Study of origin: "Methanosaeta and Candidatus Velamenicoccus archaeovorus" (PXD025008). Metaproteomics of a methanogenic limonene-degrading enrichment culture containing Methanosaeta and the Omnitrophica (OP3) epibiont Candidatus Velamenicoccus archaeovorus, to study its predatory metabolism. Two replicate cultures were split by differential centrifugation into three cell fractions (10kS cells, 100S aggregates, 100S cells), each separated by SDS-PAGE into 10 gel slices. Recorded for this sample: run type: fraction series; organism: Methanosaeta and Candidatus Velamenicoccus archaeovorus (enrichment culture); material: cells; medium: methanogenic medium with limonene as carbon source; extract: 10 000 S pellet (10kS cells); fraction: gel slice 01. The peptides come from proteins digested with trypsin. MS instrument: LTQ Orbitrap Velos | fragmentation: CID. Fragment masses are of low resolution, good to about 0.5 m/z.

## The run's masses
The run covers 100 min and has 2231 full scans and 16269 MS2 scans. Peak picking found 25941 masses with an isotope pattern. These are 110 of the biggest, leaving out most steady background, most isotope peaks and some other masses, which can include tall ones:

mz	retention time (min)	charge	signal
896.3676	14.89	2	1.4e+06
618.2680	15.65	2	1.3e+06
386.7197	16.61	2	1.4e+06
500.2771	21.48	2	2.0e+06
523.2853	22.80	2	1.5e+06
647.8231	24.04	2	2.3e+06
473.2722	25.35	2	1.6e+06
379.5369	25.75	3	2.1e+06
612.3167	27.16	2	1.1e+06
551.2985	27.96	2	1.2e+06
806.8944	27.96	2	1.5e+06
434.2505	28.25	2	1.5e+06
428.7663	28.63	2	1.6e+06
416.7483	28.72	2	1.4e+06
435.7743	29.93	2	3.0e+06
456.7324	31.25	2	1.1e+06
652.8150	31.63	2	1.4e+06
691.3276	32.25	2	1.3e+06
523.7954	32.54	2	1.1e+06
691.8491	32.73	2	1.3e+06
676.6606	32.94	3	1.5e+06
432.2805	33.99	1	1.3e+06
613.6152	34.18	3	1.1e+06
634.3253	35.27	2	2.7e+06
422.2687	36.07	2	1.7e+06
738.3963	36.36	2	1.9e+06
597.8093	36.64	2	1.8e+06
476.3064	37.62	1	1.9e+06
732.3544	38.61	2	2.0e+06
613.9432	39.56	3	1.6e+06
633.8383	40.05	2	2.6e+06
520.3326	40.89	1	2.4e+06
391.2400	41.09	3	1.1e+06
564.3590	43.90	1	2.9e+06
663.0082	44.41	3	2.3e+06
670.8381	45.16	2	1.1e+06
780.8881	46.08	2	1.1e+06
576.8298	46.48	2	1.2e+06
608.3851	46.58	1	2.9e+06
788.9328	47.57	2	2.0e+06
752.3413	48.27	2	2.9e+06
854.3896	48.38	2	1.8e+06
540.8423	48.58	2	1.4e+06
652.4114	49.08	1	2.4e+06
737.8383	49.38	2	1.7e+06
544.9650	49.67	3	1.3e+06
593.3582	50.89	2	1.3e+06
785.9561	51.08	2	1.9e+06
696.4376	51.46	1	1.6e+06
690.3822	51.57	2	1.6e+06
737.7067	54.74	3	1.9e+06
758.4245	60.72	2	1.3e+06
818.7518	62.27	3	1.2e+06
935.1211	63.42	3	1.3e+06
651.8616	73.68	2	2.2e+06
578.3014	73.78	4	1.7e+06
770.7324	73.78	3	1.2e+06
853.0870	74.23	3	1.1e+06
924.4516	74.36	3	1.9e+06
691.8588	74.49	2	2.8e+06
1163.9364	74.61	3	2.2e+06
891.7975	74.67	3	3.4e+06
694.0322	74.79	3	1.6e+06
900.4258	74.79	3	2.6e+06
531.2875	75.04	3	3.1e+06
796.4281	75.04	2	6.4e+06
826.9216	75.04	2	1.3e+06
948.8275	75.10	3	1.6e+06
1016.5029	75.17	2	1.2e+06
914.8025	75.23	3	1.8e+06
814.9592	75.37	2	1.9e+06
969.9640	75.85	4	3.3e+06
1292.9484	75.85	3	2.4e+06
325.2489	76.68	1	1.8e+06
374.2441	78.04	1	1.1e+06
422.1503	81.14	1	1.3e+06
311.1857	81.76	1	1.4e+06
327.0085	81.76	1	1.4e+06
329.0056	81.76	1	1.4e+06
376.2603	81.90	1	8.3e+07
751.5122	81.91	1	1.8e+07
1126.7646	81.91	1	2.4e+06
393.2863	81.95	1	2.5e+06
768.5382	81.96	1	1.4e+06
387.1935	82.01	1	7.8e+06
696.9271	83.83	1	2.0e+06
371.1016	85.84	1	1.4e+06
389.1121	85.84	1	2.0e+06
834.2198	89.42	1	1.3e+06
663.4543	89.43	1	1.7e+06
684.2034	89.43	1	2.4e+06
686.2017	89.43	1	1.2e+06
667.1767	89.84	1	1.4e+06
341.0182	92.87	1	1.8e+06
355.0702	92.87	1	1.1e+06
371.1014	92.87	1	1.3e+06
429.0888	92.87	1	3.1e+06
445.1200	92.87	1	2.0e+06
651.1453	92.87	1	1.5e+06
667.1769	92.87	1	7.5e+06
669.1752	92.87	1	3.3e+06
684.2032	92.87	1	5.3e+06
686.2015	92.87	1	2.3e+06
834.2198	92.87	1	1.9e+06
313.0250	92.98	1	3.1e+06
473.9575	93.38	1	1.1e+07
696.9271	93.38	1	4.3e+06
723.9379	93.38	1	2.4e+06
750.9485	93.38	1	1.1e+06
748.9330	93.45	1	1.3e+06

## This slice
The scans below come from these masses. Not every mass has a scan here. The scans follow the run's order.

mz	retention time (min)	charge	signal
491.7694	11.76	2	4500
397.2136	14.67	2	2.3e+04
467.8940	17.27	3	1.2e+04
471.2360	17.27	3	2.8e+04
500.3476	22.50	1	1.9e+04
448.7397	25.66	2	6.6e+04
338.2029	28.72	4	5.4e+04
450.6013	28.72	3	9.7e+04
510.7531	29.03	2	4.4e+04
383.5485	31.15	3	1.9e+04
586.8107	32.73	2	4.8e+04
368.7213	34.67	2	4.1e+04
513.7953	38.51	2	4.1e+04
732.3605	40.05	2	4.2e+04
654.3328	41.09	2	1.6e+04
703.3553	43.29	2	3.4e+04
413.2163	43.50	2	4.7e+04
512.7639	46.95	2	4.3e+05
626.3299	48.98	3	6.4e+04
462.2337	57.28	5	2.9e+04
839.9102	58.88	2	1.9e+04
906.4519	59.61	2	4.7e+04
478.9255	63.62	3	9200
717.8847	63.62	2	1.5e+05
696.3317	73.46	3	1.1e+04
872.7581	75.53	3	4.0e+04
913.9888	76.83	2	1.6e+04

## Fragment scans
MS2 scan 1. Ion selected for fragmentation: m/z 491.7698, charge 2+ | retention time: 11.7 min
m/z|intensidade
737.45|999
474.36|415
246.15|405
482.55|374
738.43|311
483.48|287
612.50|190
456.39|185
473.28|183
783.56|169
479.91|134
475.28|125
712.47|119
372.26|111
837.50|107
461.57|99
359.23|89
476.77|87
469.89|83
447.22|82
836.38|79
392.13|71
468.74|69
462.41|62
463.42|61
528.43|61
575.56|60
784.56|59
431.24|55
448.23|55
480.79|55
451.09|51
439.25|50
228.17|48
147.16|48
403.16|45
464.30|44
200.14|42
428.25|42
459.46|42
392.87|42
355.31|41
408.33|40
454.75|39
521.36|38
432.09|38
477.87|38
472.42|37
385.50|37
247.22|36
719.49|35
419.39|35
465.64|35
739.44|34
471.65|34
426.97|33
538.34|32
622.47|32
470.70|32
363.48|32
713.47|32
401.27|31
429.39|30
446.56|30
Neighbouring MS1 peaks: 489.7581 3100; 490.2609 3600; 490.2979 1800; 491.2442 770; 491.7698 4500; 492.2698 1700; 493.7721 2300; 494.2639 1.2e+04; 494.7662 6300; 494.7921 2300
What each peak is:
y1	147.16
b2	200.14
y2	246.15
b4	408.33
y8^2+	456.39
precursor-H2O^2+	482.55
b5	521.36
y5	575.56
b6	622.47
y6	712.47
y6 iso1	713.47
b7-H2O	719.49
b7	737.45
b7 iso1	738.43
y7	783.56
y7 iso1	784.56
b8	836.38
Top hit: AQAHLTDVK (99%)

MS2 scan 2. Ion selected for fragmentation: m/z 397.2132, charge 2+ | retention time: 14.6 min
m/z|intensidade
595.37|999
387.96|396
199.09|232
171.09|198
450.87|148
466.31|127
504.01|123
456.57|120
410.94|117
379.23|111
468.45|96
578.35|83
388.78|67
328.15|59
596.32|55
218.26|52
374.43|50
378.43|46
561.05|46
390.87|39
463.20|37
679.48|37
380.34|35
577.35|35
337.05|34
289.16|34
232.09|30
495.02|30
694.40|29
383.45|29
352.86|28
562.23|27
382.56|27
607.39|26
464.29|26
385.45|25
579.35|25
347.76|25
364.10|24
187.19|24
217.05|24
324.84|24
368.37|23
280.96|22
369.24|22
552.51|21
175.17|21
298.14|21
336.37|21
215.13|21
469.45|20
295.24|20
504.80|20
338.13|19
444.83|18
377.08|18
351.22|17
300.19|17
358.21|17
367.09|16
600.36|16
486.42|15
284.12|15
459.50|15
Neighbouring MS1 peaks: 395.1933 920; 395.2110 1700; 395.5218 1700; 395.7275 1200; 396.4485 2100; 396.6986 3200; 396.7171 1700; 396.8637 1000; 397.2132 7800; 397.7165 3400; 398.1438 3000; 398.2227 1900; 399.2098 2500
What each peak is:
a2	171.09
y1	175.17
b2	199.09
y2-NH3	215.13
y2	232.09
b3	328.15
precursor-H2O^2+	387.96
y4	466.31
y5-H2O	577.35
y5-NH3	578.35
y5-NH3 iso1	579.35
y5	595.37
y5 iso1	596.32
y6	694.40
Top hit: VVEAYGR (95%)

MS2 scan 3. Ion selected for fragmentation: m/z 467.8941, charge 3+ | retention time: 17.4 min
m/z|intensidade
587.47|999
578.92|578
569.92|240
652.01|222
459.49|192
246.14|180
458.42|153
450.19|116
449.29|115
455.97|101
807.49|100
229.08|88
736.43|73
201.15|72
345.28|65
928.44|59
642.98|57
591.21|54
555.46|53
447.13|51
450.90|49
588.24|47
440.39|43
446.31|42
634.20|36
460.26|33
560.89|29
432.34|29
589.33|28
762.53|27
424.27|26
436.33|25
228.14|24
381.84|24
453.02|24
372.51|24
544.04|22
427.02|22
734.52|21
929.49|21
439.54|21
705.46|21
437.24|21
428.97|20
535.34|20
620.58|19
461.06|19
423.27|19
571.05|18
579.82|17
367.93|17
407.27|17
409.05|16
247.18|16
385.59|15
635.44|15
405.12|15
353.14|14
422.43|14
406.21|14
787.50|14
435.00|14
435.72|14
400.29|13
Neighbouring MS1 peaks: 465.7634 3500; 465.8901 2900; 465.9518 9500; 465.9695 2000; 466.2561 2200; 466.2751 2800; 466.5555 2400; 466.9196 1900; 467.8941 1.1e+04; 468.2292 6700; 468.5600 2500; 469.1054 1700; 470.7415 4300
What each peak is:
a2	201.15
b2	229.08
y2	246.14
y4	432.34
b10-H2O^2+	569.92
b10^2+	578.92
y10^2+	587.47
b5	591.21
y11^2+	652.01
Top hit: VESM(+15.99)QIEHADVK (95%)

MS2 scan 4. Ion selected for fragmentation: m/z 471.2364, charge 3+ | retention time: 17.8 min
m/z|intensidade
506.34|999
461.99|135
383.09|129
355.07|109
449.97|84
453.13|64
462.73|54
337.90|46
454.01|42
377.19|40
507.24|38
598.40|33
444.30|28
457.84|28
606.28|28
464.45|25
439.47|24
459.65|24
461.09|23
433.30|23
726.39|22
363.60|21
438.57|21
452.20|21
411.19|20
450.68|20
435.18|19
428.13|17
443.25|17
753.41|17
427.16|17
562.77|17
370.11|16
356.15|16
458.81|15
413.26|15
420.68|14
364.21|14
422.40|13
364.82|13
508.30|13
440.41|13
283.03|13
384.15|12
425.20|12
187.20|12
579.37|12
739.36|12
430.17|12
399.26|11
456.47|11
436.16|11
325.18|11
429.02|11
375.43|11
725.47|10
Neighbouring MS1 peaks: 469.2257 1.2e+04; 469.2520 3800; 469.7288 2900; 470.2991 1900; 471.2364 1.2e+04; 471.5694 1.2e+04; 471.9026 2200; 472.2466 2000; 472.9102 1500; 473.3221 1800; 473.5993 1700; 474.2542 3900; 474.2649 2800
What each peak is:
b4-H2O or y3-NH3	383.09
y8^2+	457.84
y9^2+	506.34
y11^2+	598.40
Top hit: ESALPADRN(+0.98)GQPR (90%)

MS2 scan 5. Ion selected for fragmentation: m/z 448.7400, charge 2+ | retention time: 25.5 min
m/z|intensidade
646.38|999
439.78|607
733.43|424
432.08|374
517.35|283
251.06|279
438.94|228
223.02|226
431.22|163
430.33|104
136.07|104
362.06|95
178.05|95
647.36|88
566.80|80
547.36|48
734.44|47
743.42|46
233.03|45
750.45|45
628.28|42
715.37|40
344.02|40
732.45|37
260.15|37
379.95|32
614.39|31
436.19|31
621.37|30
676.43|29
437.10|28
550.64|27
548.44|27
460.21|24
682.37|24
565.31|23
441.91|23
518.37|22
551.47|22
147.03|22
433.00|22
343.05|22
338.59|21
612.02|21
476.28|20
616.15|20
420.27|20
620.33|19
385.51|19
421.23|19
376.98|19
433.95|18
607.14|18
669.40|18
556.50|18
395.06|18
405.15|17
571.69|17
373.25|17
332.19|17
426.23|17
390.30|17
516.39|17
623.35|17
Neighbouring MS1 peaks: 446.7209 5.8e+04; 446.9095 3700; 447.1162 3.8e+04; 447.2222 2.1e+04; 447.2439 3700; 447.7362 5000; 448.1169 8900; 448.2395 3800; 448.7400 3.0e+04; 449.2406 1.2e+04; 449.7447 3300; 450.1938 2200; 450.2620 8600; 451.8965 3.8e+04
What each peak is:
y1	147.03
a2	223.02
b2-H2O	233.03
b2	251.06
y2	260.15
b3-H2O	362.06
y3	373.25
precursor-H2O^2+	439.78
y5	517.35
y5 iso1	518.37
y6-H2O	628.28
y6	646.38
y6 iso1	647.36
y7-H2O	715.37
b7-H2O	732.45
y7	733.43
y7 iso1	734.44
b7	750.45
Top hit: YSEGSLIK (99%)

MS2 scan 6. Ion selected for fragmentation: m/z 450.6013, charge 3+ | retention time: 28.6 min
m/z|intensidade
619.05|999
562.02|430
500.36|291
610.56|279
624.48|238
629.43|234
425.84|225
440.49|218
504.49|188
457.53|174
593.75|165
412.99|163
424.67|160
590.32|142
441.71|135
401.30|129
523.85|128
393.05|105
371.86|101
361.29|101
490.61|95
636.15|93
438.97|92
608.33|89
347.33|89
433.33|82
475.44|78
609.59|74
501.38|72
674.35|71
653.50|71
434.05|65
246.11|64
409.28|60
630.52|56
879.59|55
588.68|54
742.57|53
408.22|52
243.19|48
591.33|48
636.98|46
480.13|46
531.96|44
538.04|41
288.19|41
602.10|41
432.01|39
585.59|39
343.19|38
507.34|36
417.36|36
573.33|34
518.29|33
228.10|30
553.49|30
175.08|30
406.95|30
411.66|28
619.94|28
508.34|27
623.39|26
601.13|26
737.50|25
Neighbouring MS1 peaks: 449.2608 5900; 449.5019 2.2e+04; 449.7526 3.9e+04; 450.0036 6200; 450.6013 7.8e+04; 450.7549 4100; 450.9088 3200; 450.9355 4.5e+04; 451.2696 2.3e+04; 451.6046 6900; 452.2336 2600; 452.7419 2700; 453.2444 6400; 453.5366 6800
What each peak is:
y1	175.08
b2	228.10
y2	288.19
b3	343.19
b6^2+	361.29
y6^2+	371.86
y3	401.30
y10^3+	412.99
b7^2+	425.84
y7^2+	440.49
b8^2+	475.44
y4	500.36
y4 iso1	501.38
y8^2+	504.49
b9^2+	531.96
y9^2+	562.02
b5-H2O	590.32
b5	608.33
y10^2+	619.05
y5	629.43
y5 iso1	630.52
y6	742.57
y7	879.59
Top hit: INDKHIEVIIR (99%)

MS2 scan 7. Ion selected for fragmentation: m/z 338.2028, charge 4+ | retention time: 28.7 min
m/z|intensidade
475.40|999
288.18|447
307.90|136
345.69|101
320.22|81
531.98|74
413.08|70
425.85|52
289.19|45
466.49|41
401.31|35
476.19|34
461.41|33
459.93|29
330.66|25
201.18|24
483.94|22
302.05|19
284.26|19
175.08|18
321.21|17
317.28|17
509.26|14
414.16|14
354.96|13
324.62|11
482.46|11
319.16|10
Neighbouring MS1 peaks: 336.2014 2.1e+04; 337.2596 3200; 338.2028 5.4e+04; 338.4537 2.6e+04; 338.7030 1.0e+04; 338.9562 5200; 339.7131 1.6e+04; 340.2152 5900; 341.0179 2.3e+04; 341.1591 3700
Same neutral mass as scan 6, in a different charge state and at about the same time. The peaks in common include that scan's b7^2+, b8^2+, b9^2+, y2 and y3.
What each peak is:
y3^2+	201.18
y2	288.18
y3	401.31
b7^2+	425.85
b8^2+	475.40
b9^2+	531.98
Top hit: INDKHIEVIIR (95%)

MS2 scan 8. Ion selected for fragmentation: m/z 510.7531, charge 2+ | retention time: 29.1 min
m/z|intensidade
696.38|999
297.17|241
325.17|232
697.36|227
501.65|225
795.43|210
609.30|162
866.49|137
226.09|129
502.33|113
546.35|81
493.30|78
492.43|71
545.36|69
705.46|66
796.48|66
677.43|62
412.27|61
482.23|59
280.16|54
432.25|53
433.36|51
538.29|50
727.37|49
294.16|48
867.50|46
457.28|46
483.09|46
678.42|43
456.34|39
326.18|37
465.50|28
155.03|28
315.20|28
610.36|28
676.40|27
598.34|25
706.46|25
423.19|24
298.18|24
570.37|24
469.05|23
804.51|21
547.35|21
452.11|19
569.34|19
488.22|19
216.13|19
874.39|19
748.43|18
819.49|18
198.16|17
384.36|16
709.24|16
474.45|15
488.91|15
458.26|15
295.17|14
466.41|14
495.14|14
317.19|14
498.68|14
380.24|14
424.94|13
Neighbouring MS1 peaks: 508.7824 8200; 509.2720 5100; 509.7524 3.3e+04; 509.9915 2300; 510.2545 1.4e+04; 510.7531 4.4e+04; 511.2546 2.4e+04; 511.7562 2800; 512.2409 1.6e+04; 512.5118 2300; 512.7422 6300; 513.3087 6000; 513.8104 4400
What each peak is:
b2	155.03
b3	226.09
y2	294.16
a4	297.17
b4	325.17
b5	412.27
y3	423.19
y9^2+	482.23
precursor-H2O^2+	501.65
y4	538.29
a7	570.37
b7	598.34
y5	609.30
y5 iso1	610.36
y6	696.38
y6 iso1	697.36
b8	727.37
y7	795.43
y7 iso1	796.48
y8	866.49
y8 iso1	867.50
b9	874.39
Top hit: GPAVSADEFK (99%)

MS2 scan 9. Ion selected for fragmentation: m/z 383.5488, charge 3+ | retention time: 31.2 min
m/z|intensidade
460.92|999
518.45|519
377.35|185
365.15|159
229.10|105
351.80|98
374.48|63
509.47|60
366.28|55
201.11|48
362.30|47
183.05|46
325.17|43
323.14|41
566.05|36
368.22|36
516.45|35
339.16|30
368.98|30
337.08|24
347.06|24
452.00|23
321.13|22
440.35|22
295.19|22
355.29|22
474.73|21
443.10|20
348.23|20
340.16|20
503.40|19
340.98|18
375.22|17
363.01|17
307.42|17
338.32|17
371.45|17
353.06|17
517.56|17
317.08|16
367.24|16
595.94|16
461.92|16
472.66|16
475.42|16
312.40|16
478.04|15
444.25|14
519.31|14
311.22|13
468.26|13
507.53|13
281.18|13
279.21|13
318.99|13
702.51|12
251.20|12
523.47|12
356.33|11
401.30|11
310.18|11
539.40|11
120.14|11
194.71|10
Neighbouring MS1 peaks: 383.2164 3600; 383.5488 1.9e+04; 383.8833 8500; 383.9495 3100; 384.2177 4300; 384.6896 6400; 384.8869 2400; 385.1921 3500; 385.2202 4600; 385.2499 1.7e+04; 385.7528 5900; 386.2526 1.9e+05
What each peak is:
a2	201.11
b2	229.10
y6^2+	351.80
y8^2+	460.92
y9^2+	518.45
Top hit: LDFAAQDIKK (50%); or another sequence or form (50%)

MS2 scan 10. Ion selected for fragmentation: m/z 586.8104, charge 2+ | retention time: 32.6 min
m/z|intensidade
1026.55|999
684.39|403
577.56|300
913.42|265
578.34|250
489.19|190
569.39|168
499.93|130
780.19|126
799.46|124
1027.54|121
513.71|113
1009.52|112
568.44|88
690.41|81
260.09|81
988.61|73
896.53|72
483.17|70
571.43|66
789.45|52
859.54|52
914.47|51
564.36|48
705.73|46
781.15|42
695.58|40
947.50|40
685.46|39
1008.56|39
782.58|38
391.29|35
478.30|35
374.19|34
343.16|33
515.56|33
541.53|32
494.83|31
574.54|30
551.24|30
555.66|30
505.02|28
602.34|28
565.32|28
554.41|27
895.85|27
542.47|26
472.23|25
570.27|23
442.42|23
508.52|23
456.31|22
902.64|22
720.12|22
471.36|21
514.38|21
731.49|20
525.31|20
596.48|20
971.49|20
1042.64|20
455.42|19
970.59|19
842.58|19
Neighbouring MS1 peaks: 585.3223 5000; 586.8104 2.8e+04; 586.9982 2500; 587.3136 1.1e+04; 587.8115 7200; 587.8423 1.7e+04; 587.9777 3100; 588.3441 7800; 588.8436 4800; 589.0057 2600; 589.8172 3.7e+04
What each peak is:
y2	260.09
y3	374.19
b4	442.42
y4-NH3	472.23
y4	489.19
b9^2+	513.71
b5	571.43
precursor-H2O^2+	577.56
y5	602.34
b6	684.39
b6 iso1	685.46
y6	731.49
b7	799.46
y7	859.54
b8-NH3	896.53
b8	913.42
b8 iso1	914.47
y8-NH3	971.49
y8	988.61
b9-H2O	1008.56
b9-NH3	1009.52
b9	1026.55
b9 iso1	1027.54
Top hit: ALEKEIDNIQ (99%)

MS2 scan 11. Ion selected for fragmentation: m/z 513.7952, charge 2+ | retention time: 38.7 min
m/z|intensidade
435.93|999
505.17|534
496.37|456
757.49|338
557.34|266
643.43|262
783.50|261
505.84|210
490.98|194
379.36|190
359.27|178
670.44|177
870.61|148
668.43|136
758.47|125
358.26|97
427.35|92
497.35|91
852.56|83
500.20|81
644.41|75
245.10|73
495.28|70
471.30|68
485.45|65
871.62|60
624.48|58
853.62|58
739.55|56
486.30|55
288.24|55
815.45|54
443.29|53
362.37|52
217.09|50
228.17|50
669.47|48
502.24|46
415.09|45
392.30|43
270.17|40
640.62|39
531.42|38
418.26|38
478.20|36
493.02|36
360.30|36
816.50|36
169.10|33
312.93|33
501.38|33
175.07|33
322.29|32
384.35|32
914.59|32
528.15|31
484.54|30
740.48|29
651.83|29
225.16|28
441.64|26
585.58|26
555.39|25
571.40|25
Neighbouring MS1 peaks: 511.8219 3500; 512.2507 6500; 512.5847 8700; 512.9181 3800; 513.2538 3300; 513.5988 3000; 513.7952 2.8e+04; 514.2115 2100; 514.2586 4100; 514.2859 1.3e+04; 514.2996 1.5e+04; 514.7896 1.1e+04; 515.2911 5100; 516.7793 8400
What each peak is:
y2	288.24
y5^2+	322.29
y3	359.27
y3 iso1	360.30
y6^2+	379.36
b4	384.35
y7^2+	435.93
y4	496.37
y4 iso1	497.35
precursor-H2O^2+	505.17
b5	531.42
y5	643.43
y5 iso1	644.41
b6	668.43
b6 iso1	669.47
y6	757.49
y6 iso1	758.47
b8	852.56
y7	870.61
y7 iso1	871.62
Top hit: GVLNFHALR (99%)

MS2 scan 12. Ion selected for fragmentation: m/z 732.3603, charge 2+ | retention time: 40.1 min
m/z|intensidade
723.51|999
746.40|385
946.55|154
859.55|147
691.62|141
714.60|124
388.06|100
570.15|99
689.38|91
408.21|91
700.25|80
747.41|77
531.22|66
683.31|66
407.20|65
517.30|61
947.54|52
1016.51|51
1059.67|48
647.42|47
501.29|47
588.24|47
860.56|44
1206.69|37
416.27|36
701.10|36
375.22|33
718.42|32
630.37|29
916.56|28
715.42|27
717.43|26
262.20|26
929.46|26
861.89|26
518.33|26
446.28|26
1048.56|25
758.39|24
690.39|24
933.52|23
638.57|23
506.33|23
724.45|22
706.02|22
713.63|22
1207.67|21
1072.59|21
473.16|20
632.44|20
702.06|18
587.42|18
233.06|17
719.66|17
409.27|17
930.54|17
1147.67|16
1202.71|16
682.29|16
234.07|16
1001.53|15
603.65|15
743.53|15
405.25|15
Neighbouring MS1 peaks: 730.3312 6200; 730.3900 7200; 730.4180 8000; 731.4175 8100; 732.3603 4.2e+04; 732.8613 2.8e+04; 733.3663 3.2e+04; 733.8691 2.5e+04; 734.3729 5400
What each peak is:
y2	262.20
y3	375.22
b3-NH3	388.06
b3	405.25
y4	446.28
b4-NH3	501.29
y5	517.30
b4	518.33
b5-NH3	588.24
y6	632.44
y7	689.38
b6-H2O	700.25
b6-H2O iso1	701.10
b6	718.42
precursor-H2O^2+	723.51
y8	746.40
b7-NH3	758.39
y9	859.55
y9 iso1	860.56
y10	946.55
y11	1059.67
b11-NH3	1072.59
b12	1202.71
y12	1206.69
y12 iso1	1207.67
Top hit: QEM(+15.99)LSLGGDAALSR (99%)

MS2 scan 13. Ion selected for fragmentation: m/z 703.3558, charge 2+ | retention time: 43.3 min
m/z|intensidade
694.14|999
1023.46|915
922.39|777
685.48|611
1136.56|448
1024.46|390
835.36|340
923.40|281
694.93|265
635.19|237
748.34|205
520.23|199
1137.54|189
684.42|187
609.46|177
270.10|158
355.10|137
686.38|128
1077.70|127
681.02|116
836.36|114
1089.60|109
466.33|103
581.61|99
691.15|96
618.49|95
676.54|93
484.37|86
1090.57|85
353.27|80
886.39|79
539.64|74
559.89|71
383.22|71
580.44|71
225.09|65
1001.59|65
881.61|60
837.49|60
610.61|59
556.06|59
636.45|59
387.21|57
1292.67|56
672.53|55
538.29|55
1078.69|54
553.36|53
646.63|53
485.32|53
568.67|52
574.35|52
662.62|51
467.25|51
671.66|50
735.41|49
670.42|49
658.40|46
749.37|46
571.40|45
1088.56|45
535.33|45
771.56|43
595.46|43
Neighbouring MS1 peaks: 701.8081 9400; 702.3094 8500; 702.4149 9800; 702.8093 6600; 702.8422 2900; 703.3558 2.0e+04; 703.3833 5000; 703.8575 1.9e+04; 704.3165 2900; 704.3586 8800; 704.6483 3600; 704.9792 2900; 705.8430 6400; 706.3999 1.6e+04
What each peak is:
b3	270.10
b4	383.22
y3-H2O	387.21
b5-H2O	466.33
b5	484.37
y4	520.23
b6-H2O	553.36
y10^2+	568.67
b6	571.40
y11-H2O^2+	609.46
y11^2+	618.49
y5	635.19
b7	658.40
precursor-H2O^2+	694.14
y6	748.34
y6 iso1	749.37
b8	771.56
y7	835.36
y7 iso1	836.36
b9	886.39
y8	922.39
y8 iso1	923.40
b10	1001.59
y9	1023.46
y9 iso1	1024.46
y10	1136.56
y10 iso1	1137.54
y12	1292.67
Top hit: IGVLTSSLDDEEK (99%)

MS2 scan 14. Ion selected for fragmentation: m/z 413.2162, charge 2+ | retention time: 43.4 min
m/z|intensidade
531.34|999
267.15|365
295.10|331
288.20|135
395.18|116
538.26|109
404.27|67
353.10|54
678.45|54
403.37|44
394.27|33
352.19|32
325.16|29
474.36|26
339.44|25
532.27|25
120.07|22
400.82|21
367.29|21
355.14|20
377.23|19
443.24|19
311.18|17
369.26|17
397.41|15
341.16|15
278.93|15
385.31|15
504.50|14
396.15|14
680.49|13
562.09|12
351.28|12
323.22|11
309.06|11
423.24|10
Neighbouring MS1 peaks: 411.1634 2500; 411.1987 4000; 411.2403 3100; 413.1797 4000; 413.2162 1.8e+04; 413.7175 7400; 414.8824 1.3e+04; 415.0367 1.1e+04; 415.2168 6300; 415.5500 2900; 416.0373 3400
What each peak is:
a2	267.15
y2	288.20
b2	295.10
b3	352.19
a4	395.18
y3	403.37
precursor-H2O^2+	404.27
b4	423.24
y4	474.36
y5	531.34
y5 iso1	532.27
b5	538.26
y6	678.45
Top hit: FFGADLR (99%)

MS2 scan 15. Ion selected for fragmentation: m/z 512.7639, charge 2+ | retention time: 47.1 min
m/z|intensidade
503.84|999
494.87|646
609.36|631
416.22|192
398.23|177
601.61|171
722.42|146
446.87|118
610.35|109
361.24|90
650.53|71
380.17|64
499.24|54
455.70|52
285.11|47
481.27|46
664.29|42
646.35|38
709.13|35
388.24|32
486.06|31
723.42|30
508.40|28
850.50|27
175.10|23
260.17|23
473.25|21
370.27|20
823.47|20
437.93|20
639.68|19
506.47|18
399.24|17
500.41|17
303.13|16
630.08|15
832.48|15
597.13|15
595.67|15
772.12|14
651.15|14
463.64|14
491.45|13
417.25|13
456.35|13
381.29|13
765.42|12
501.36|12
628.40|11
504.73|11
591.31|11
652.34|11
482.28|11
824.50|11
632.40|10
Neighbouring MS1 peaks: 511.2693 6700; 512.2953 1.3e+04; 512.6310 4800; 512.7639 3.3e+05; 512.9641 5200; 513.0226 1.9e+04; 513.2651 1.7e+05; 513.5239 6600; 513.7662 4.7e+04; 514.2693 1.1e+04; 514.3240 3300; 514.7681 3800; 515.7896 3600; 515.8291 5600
What each peak is:
y1	175.10
b4-H2O	285.11
y2	361.24
a5	388.24
b5-H2O	398.23
b5-H2O iso1	399.24
b5	416.22
b5 iso1	417.25
y7-H2O^2+	446.87
y7^2+	455.70
b6-H2O	499.24
b6-H2O iso1	500.41
precursor-H2O^2+	503.84
y3	508.40
y4	609.36
y4 iso1	610.35
b7-H2O	646.35
b7	664.29
y5	722.42
y5 iso1	723.42
y6	823.47
y6 iso1	824.50
b8	850.50
Top hit: GGSTITFWR (99%)

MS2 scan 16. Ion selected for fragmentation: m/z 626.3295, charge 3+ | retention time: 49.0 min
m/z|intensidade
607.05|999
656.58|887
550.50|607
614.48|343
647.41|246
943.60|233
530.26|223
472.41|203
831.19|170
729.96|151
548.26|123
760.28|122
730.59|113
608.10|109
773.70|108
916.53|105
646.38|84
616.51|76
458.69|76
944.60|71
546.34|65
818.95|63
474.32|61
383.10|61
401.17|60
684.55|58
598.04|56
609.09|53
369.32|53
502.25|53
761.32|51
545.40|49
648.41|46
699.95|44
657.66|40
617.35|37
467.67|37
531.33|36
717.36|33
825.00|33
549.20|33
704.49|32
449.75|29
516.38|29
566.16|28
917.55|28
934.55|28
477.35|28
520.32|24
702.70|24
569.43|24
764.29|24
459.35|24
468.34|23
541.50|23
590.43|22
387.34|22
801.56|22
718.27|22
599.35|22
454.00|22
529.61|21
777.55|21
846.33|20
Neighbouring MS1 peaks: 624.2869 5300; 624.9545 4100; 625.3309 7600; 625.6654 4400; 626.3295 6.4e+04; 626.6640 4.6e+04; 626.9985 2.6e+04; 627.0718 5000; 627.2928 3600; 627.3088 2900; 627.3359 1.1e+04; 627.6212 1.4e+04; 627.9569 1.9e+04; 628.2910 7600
What each peak is:
y3	387.34
y9^2+	472.41
y4	474.32
y5	545.40
b5-H2O	548.26
b5-H2O iso1	549.20
y10^2+	550.50
b5	566.16
y11^2+	607.05
y6	646.38
y12-H2O^2+ or b6-H2O	647.41
y12^2+	656.58
y7	717.36
y13^2+	729.96
b7-H2O	760.28
b7-H2O iso1	761.32
y14^2+	773.70
y15^2+	831.19
y8	846.33
b8-H2O	916.53
b8-H2O iso1	917.55
b8	934.55
y9	943.60
y9 iso1	944.60
Top hit: ESDSFVLRPEATASVIR (99%)

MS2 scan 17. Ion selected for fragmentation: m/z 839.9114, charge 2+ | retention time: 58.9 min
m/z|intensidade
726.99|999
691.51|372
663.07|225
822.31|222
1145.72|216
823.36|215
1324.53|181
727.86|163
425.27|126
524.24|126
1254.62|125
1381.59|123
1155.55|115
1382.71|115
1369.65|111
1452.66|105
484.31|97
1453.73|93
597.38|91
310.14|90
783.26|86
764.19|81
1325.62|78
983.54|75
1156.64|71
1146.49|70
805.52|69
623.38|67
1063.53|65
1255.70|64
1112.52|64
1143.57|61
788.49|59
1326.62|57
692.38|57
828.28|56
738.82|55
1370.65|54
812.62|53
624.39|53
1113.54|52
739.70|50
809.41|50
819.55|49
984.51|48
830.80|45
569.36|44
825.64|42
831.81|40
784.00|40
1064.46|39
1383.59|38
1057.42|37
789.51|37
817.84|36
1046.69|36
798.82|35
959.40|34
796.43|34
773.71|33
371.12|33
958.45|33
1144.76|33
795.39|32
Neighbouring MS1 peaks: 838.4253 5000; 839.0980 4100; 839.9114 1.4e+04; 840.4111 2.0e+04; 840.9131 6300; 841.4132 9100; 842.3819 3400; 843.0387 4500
What each peak is: none made
Top hit: no confident match

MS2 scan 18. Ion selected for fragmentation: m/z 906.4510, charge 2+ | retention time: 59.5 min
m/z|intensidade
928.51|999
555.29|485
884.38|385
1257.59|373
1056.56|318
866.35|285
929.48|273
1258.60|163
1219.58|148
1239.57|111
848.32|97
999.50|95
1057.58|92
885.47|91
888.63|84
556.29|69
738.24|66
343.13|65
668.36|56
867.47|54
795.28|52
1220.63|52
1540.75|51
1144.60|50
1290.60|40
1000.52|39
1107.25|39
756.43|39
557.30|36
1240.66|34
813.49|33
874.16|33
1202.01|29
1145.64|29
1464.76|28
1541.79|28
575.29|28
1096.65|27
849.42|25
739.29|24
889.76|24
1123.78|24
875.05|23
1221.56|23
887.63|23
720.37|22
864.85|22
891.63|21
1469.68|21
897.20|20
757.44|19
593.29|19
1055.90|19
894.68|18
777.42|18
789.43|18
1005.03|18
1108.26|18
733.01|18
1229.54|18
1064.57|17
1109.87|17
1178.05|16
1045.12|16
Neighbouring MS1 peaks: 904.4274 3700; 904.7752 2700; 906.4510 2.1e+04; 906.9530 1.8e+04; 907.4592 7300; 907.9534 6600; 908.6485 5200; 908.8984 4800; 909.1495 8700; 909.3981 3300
What each peak is:
y3	343.13
y5	555.29
y5 iso1	556.29
b6-H2O	575.29
b6	593.29
y6	668.36
b7-H2O	738.24
b7	756.43
b7 iso1	757.44
b8-H2O	795.28
b9-H2O	866.35
b9-H2O iso1	867.47
b9	884.38
b9 iso1	885.47
y8	928.51
y8 iso1	929.48
y9	999.50
y9 iso1	1000.52
y10	1056.56
y10 iso1	1057.58
b11	1144.60
b11 iso1	1145.64
y11	1219.58
y11 iso1	1220.63
b12-H2O	1239.57
b12-H2O iso1	1240.66
b12	1257.59
b12 iso1	1258.60
y12	1290.60
y14	1464.76
b14	1469.68
b15	1540.75
b15 iso1	1541.79
Top hit: SFISSAYGAPYLPDAPR (99%)

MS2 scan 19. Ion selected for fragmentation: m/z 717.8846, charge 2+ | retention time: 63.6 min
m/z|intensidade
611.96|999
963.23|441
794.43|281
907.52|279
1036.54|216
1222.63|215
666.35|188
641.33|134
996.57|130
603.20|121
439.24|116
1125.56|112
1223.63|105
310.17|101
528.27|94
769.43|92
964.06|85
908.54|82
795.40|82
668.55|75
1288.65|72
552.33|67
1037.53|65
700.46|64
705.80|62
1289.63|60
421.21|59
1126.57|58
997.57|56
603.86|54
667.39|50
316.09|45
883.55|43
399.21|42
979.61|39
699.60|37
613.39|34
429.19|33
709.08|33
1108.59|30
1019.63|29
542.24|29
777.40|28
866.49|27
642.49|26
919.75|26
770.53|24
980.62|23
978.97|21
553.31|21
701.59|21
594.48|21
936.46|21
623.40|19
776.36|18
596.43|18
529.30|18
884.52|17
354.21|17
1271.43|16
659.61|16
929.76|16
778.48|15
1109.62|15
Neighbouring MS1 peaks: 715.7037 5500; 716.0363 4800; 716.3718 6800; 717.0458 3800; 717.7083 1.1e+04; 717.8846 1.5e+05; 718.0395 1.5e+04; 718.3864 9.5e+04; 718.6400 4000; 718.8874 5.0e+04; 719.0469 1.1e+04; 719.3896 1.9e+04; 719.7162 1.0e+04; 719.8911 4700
What each peak is:
y2	310.17
b3	399.21
y3-H2O	421.21
y3	439.24
b4	528.27
b4 iso1	529.30
y4	552.33
y4 iso1	553.31
y9^2+	611.96
a5	613.39
b5-H2O	623.40
b5	641.33
b5 iso1	642.49
y5	666.35
y5 iso1	667.39
y10^2+	668.55
precursor-H2O^2+	709.08
b6	769.43
b6 iso1	770.53
y6-H2O	776.36
y6-NH3	777.40
y6-NH3 iso1	778.48
y6	794.43
y6 iso1	795.40
b7-NH3	866.49
b7	883.55
b7 iso1	884.52
y7	907.52
y7 iso1	908.54
b8-NH3	979.61
b8-NH3 iso1	980.62
b8	996.57
b8 iso1	997.57
y8	1036.54
y8 iso1	1037.53
b9-NH3	1108.59
b9-NH3 iso1	1109.62
b9	1125.56
b9 iso1	1126.57
y9	1222.63
y9 iso1	1223.63
b10	1288.65
b10 iso1	1289.63
Top hit: VLWELQNLEYK (99%)

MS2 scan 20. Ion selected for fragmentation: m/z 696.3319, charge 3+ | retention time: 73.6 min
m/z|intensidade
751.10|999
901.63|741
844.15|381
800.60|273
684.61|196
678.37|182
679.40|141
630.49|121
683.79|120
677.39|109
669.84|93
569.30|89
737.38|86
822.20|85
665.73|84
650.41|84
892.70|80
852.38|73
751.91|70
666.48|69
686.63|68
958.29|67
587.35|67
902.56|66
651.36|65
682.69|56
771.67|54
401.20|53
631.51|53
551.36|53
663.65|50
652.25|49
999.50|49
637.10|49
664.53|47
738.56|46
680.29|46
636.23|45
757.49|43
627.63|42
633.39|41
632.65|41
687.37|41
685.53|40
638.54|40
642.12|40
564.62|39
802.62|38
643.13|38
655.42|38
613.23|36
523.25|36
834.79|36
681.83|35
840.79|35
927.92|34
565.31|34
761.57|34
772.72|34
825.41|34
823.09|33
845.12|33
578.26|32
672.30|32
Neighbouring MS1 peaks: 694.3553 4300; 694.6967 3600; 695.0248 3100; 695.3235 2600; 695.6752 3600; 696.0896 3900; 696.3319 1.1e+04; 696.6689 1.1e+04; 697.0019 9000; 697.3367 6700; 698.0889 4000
What each peak is:
b4	401.20
b6-H2O	569.30
b6	587.35
y10^2+	630.49
y5	650.41
y11^2+	665.73
y6	737.38
y6 iso1	738.56
y13^2+	751.10
b8	757.49
y14^2+	800.60
y15^2+	844.15
y7	852.38
y16^2+	901.63
y8	999.50
Top hit: N(+0.98)GLDSVIGAMEFDSPQHLR (95%)

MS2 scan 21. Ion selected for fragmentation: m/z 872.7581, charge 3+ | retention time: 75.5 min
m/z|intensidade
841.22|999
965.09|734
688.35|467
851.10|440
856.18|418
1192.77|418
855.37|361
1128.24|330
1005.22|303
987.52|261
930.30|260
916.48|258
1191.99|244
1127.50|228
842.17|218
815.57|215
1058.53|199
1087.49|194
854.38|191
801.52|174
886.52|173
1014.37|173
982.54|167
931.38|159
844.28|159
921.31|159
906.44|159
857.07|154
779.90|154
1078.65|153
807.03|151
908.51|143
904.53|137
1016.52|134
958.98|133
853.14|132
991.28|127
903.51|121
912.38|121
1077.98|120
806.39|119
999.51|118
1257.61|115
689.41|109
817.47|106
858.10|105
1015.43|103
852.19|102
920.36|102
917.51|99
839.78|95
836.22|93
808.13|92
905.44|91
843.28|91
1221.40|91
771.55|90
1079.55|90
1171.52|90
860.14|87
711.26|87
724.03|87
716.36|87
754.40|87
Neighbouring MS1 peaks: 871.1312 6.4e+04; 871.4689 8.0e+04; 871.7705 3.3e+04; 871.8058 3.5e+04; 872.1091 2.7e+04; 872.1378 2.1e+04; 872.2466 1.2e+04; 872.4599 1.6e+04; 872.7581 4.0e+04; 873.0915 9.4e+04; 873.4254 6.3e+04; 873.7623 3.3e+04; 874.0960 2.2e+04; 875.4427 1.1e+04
What each peak is:
y6	688.35
y6 iso1	689.41
b6	716.36
b13^2+	779.90
y7	801.52
b14^2+	815.57
b15^2+	851.10
b16^2+	908.51
b8-H2O	912.38
y8	916.48
y8 iso1	917.51
b17^2+	965.09
y9	987.52
y10	1058.53
Top hit: ENEDVETISEWLIAADIPVESEK (90%)

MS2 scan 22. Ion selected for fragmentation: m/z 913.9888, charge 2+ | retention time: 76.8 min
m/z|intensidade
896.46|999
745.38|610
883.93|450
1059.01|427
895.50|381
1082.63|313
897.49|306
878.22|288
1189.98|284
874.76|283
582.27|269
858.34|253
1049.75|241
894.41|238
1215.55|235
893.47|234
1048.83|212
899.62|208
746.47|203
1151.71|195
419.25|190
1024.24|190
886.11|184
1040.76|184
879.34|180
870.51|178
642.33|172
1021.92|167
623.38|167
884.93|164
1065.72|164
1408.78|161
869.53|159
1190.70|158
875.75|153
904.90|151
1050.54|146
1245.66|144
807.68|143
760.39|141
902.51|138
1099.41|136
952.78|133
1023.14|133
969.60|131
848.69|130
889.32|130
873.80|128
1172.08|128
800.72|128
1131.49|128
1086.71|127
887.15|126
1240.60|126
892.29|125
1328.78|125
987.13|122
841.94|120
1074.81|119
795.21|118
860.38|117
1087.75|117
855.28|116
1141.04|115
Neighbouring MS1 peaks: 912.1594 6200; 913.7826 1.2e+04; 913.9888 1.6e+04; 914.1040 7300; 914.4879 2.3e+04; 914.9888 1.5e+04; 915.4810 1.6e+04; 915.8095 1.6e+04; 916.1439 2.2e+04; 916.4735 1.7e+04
What each peak is:
y3	419.25
y4	582.27
y5	745.38
y5 iso1	746.47
y6	858.34
precursor-H2O^2+	904.90
b9	969.60
b10	1082.63
y9	1215.55
b11	1245.66
y10	1328.78
b12	1408.78
Top hit: TGINLLEDLLYYFPR (99%)

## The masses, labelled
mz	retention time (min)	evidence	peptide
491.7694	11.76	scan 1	AQAHLTDVK
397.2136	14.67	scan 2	VVEAYGR
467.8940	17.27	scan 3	VESM(+15.99)QIEHADVK
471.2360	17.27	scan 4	ESALPADRN(+0.98)GQPR
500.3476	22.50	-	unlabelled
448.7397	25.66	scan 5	YSEGSLIK
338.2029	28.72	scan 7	INDKHIEVIIR
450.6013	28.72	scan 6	INDKHIEVIIR
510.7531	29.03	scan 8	GPAVSADEFK
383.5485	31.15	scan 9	LDFAAQDIKK (uncertain)
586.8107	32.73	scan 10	ALEKEIDNIQ
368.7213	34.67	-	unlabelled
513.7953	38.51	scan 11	GVLNFHALR
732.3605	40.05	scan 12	QEM(+15.99)LSLGGDAALSR
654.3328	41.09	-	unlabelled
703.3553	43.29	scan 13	IGVLTSSLDDEEK
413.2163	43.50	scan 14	FFGADLR
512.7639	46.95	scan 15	GGSTITFWR
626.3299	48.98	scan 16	ESDSFVLRPEATASVIR
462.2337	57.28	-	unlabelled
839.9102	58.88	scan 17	unlabelled
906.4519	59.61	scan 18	SFISSAYGAPYLPDAPR
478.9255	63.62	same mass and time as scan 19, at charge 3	VLWELQNLEYK
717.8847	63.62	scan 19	VLWELQNLEYK
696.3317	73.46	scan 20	N(+0.98)GLDSVIGAMEFDSPQHLR
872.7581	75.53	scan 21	ENEDVETISEWLIAADIPVESEK
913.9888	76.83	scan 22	TGINLLEDLLYYFPR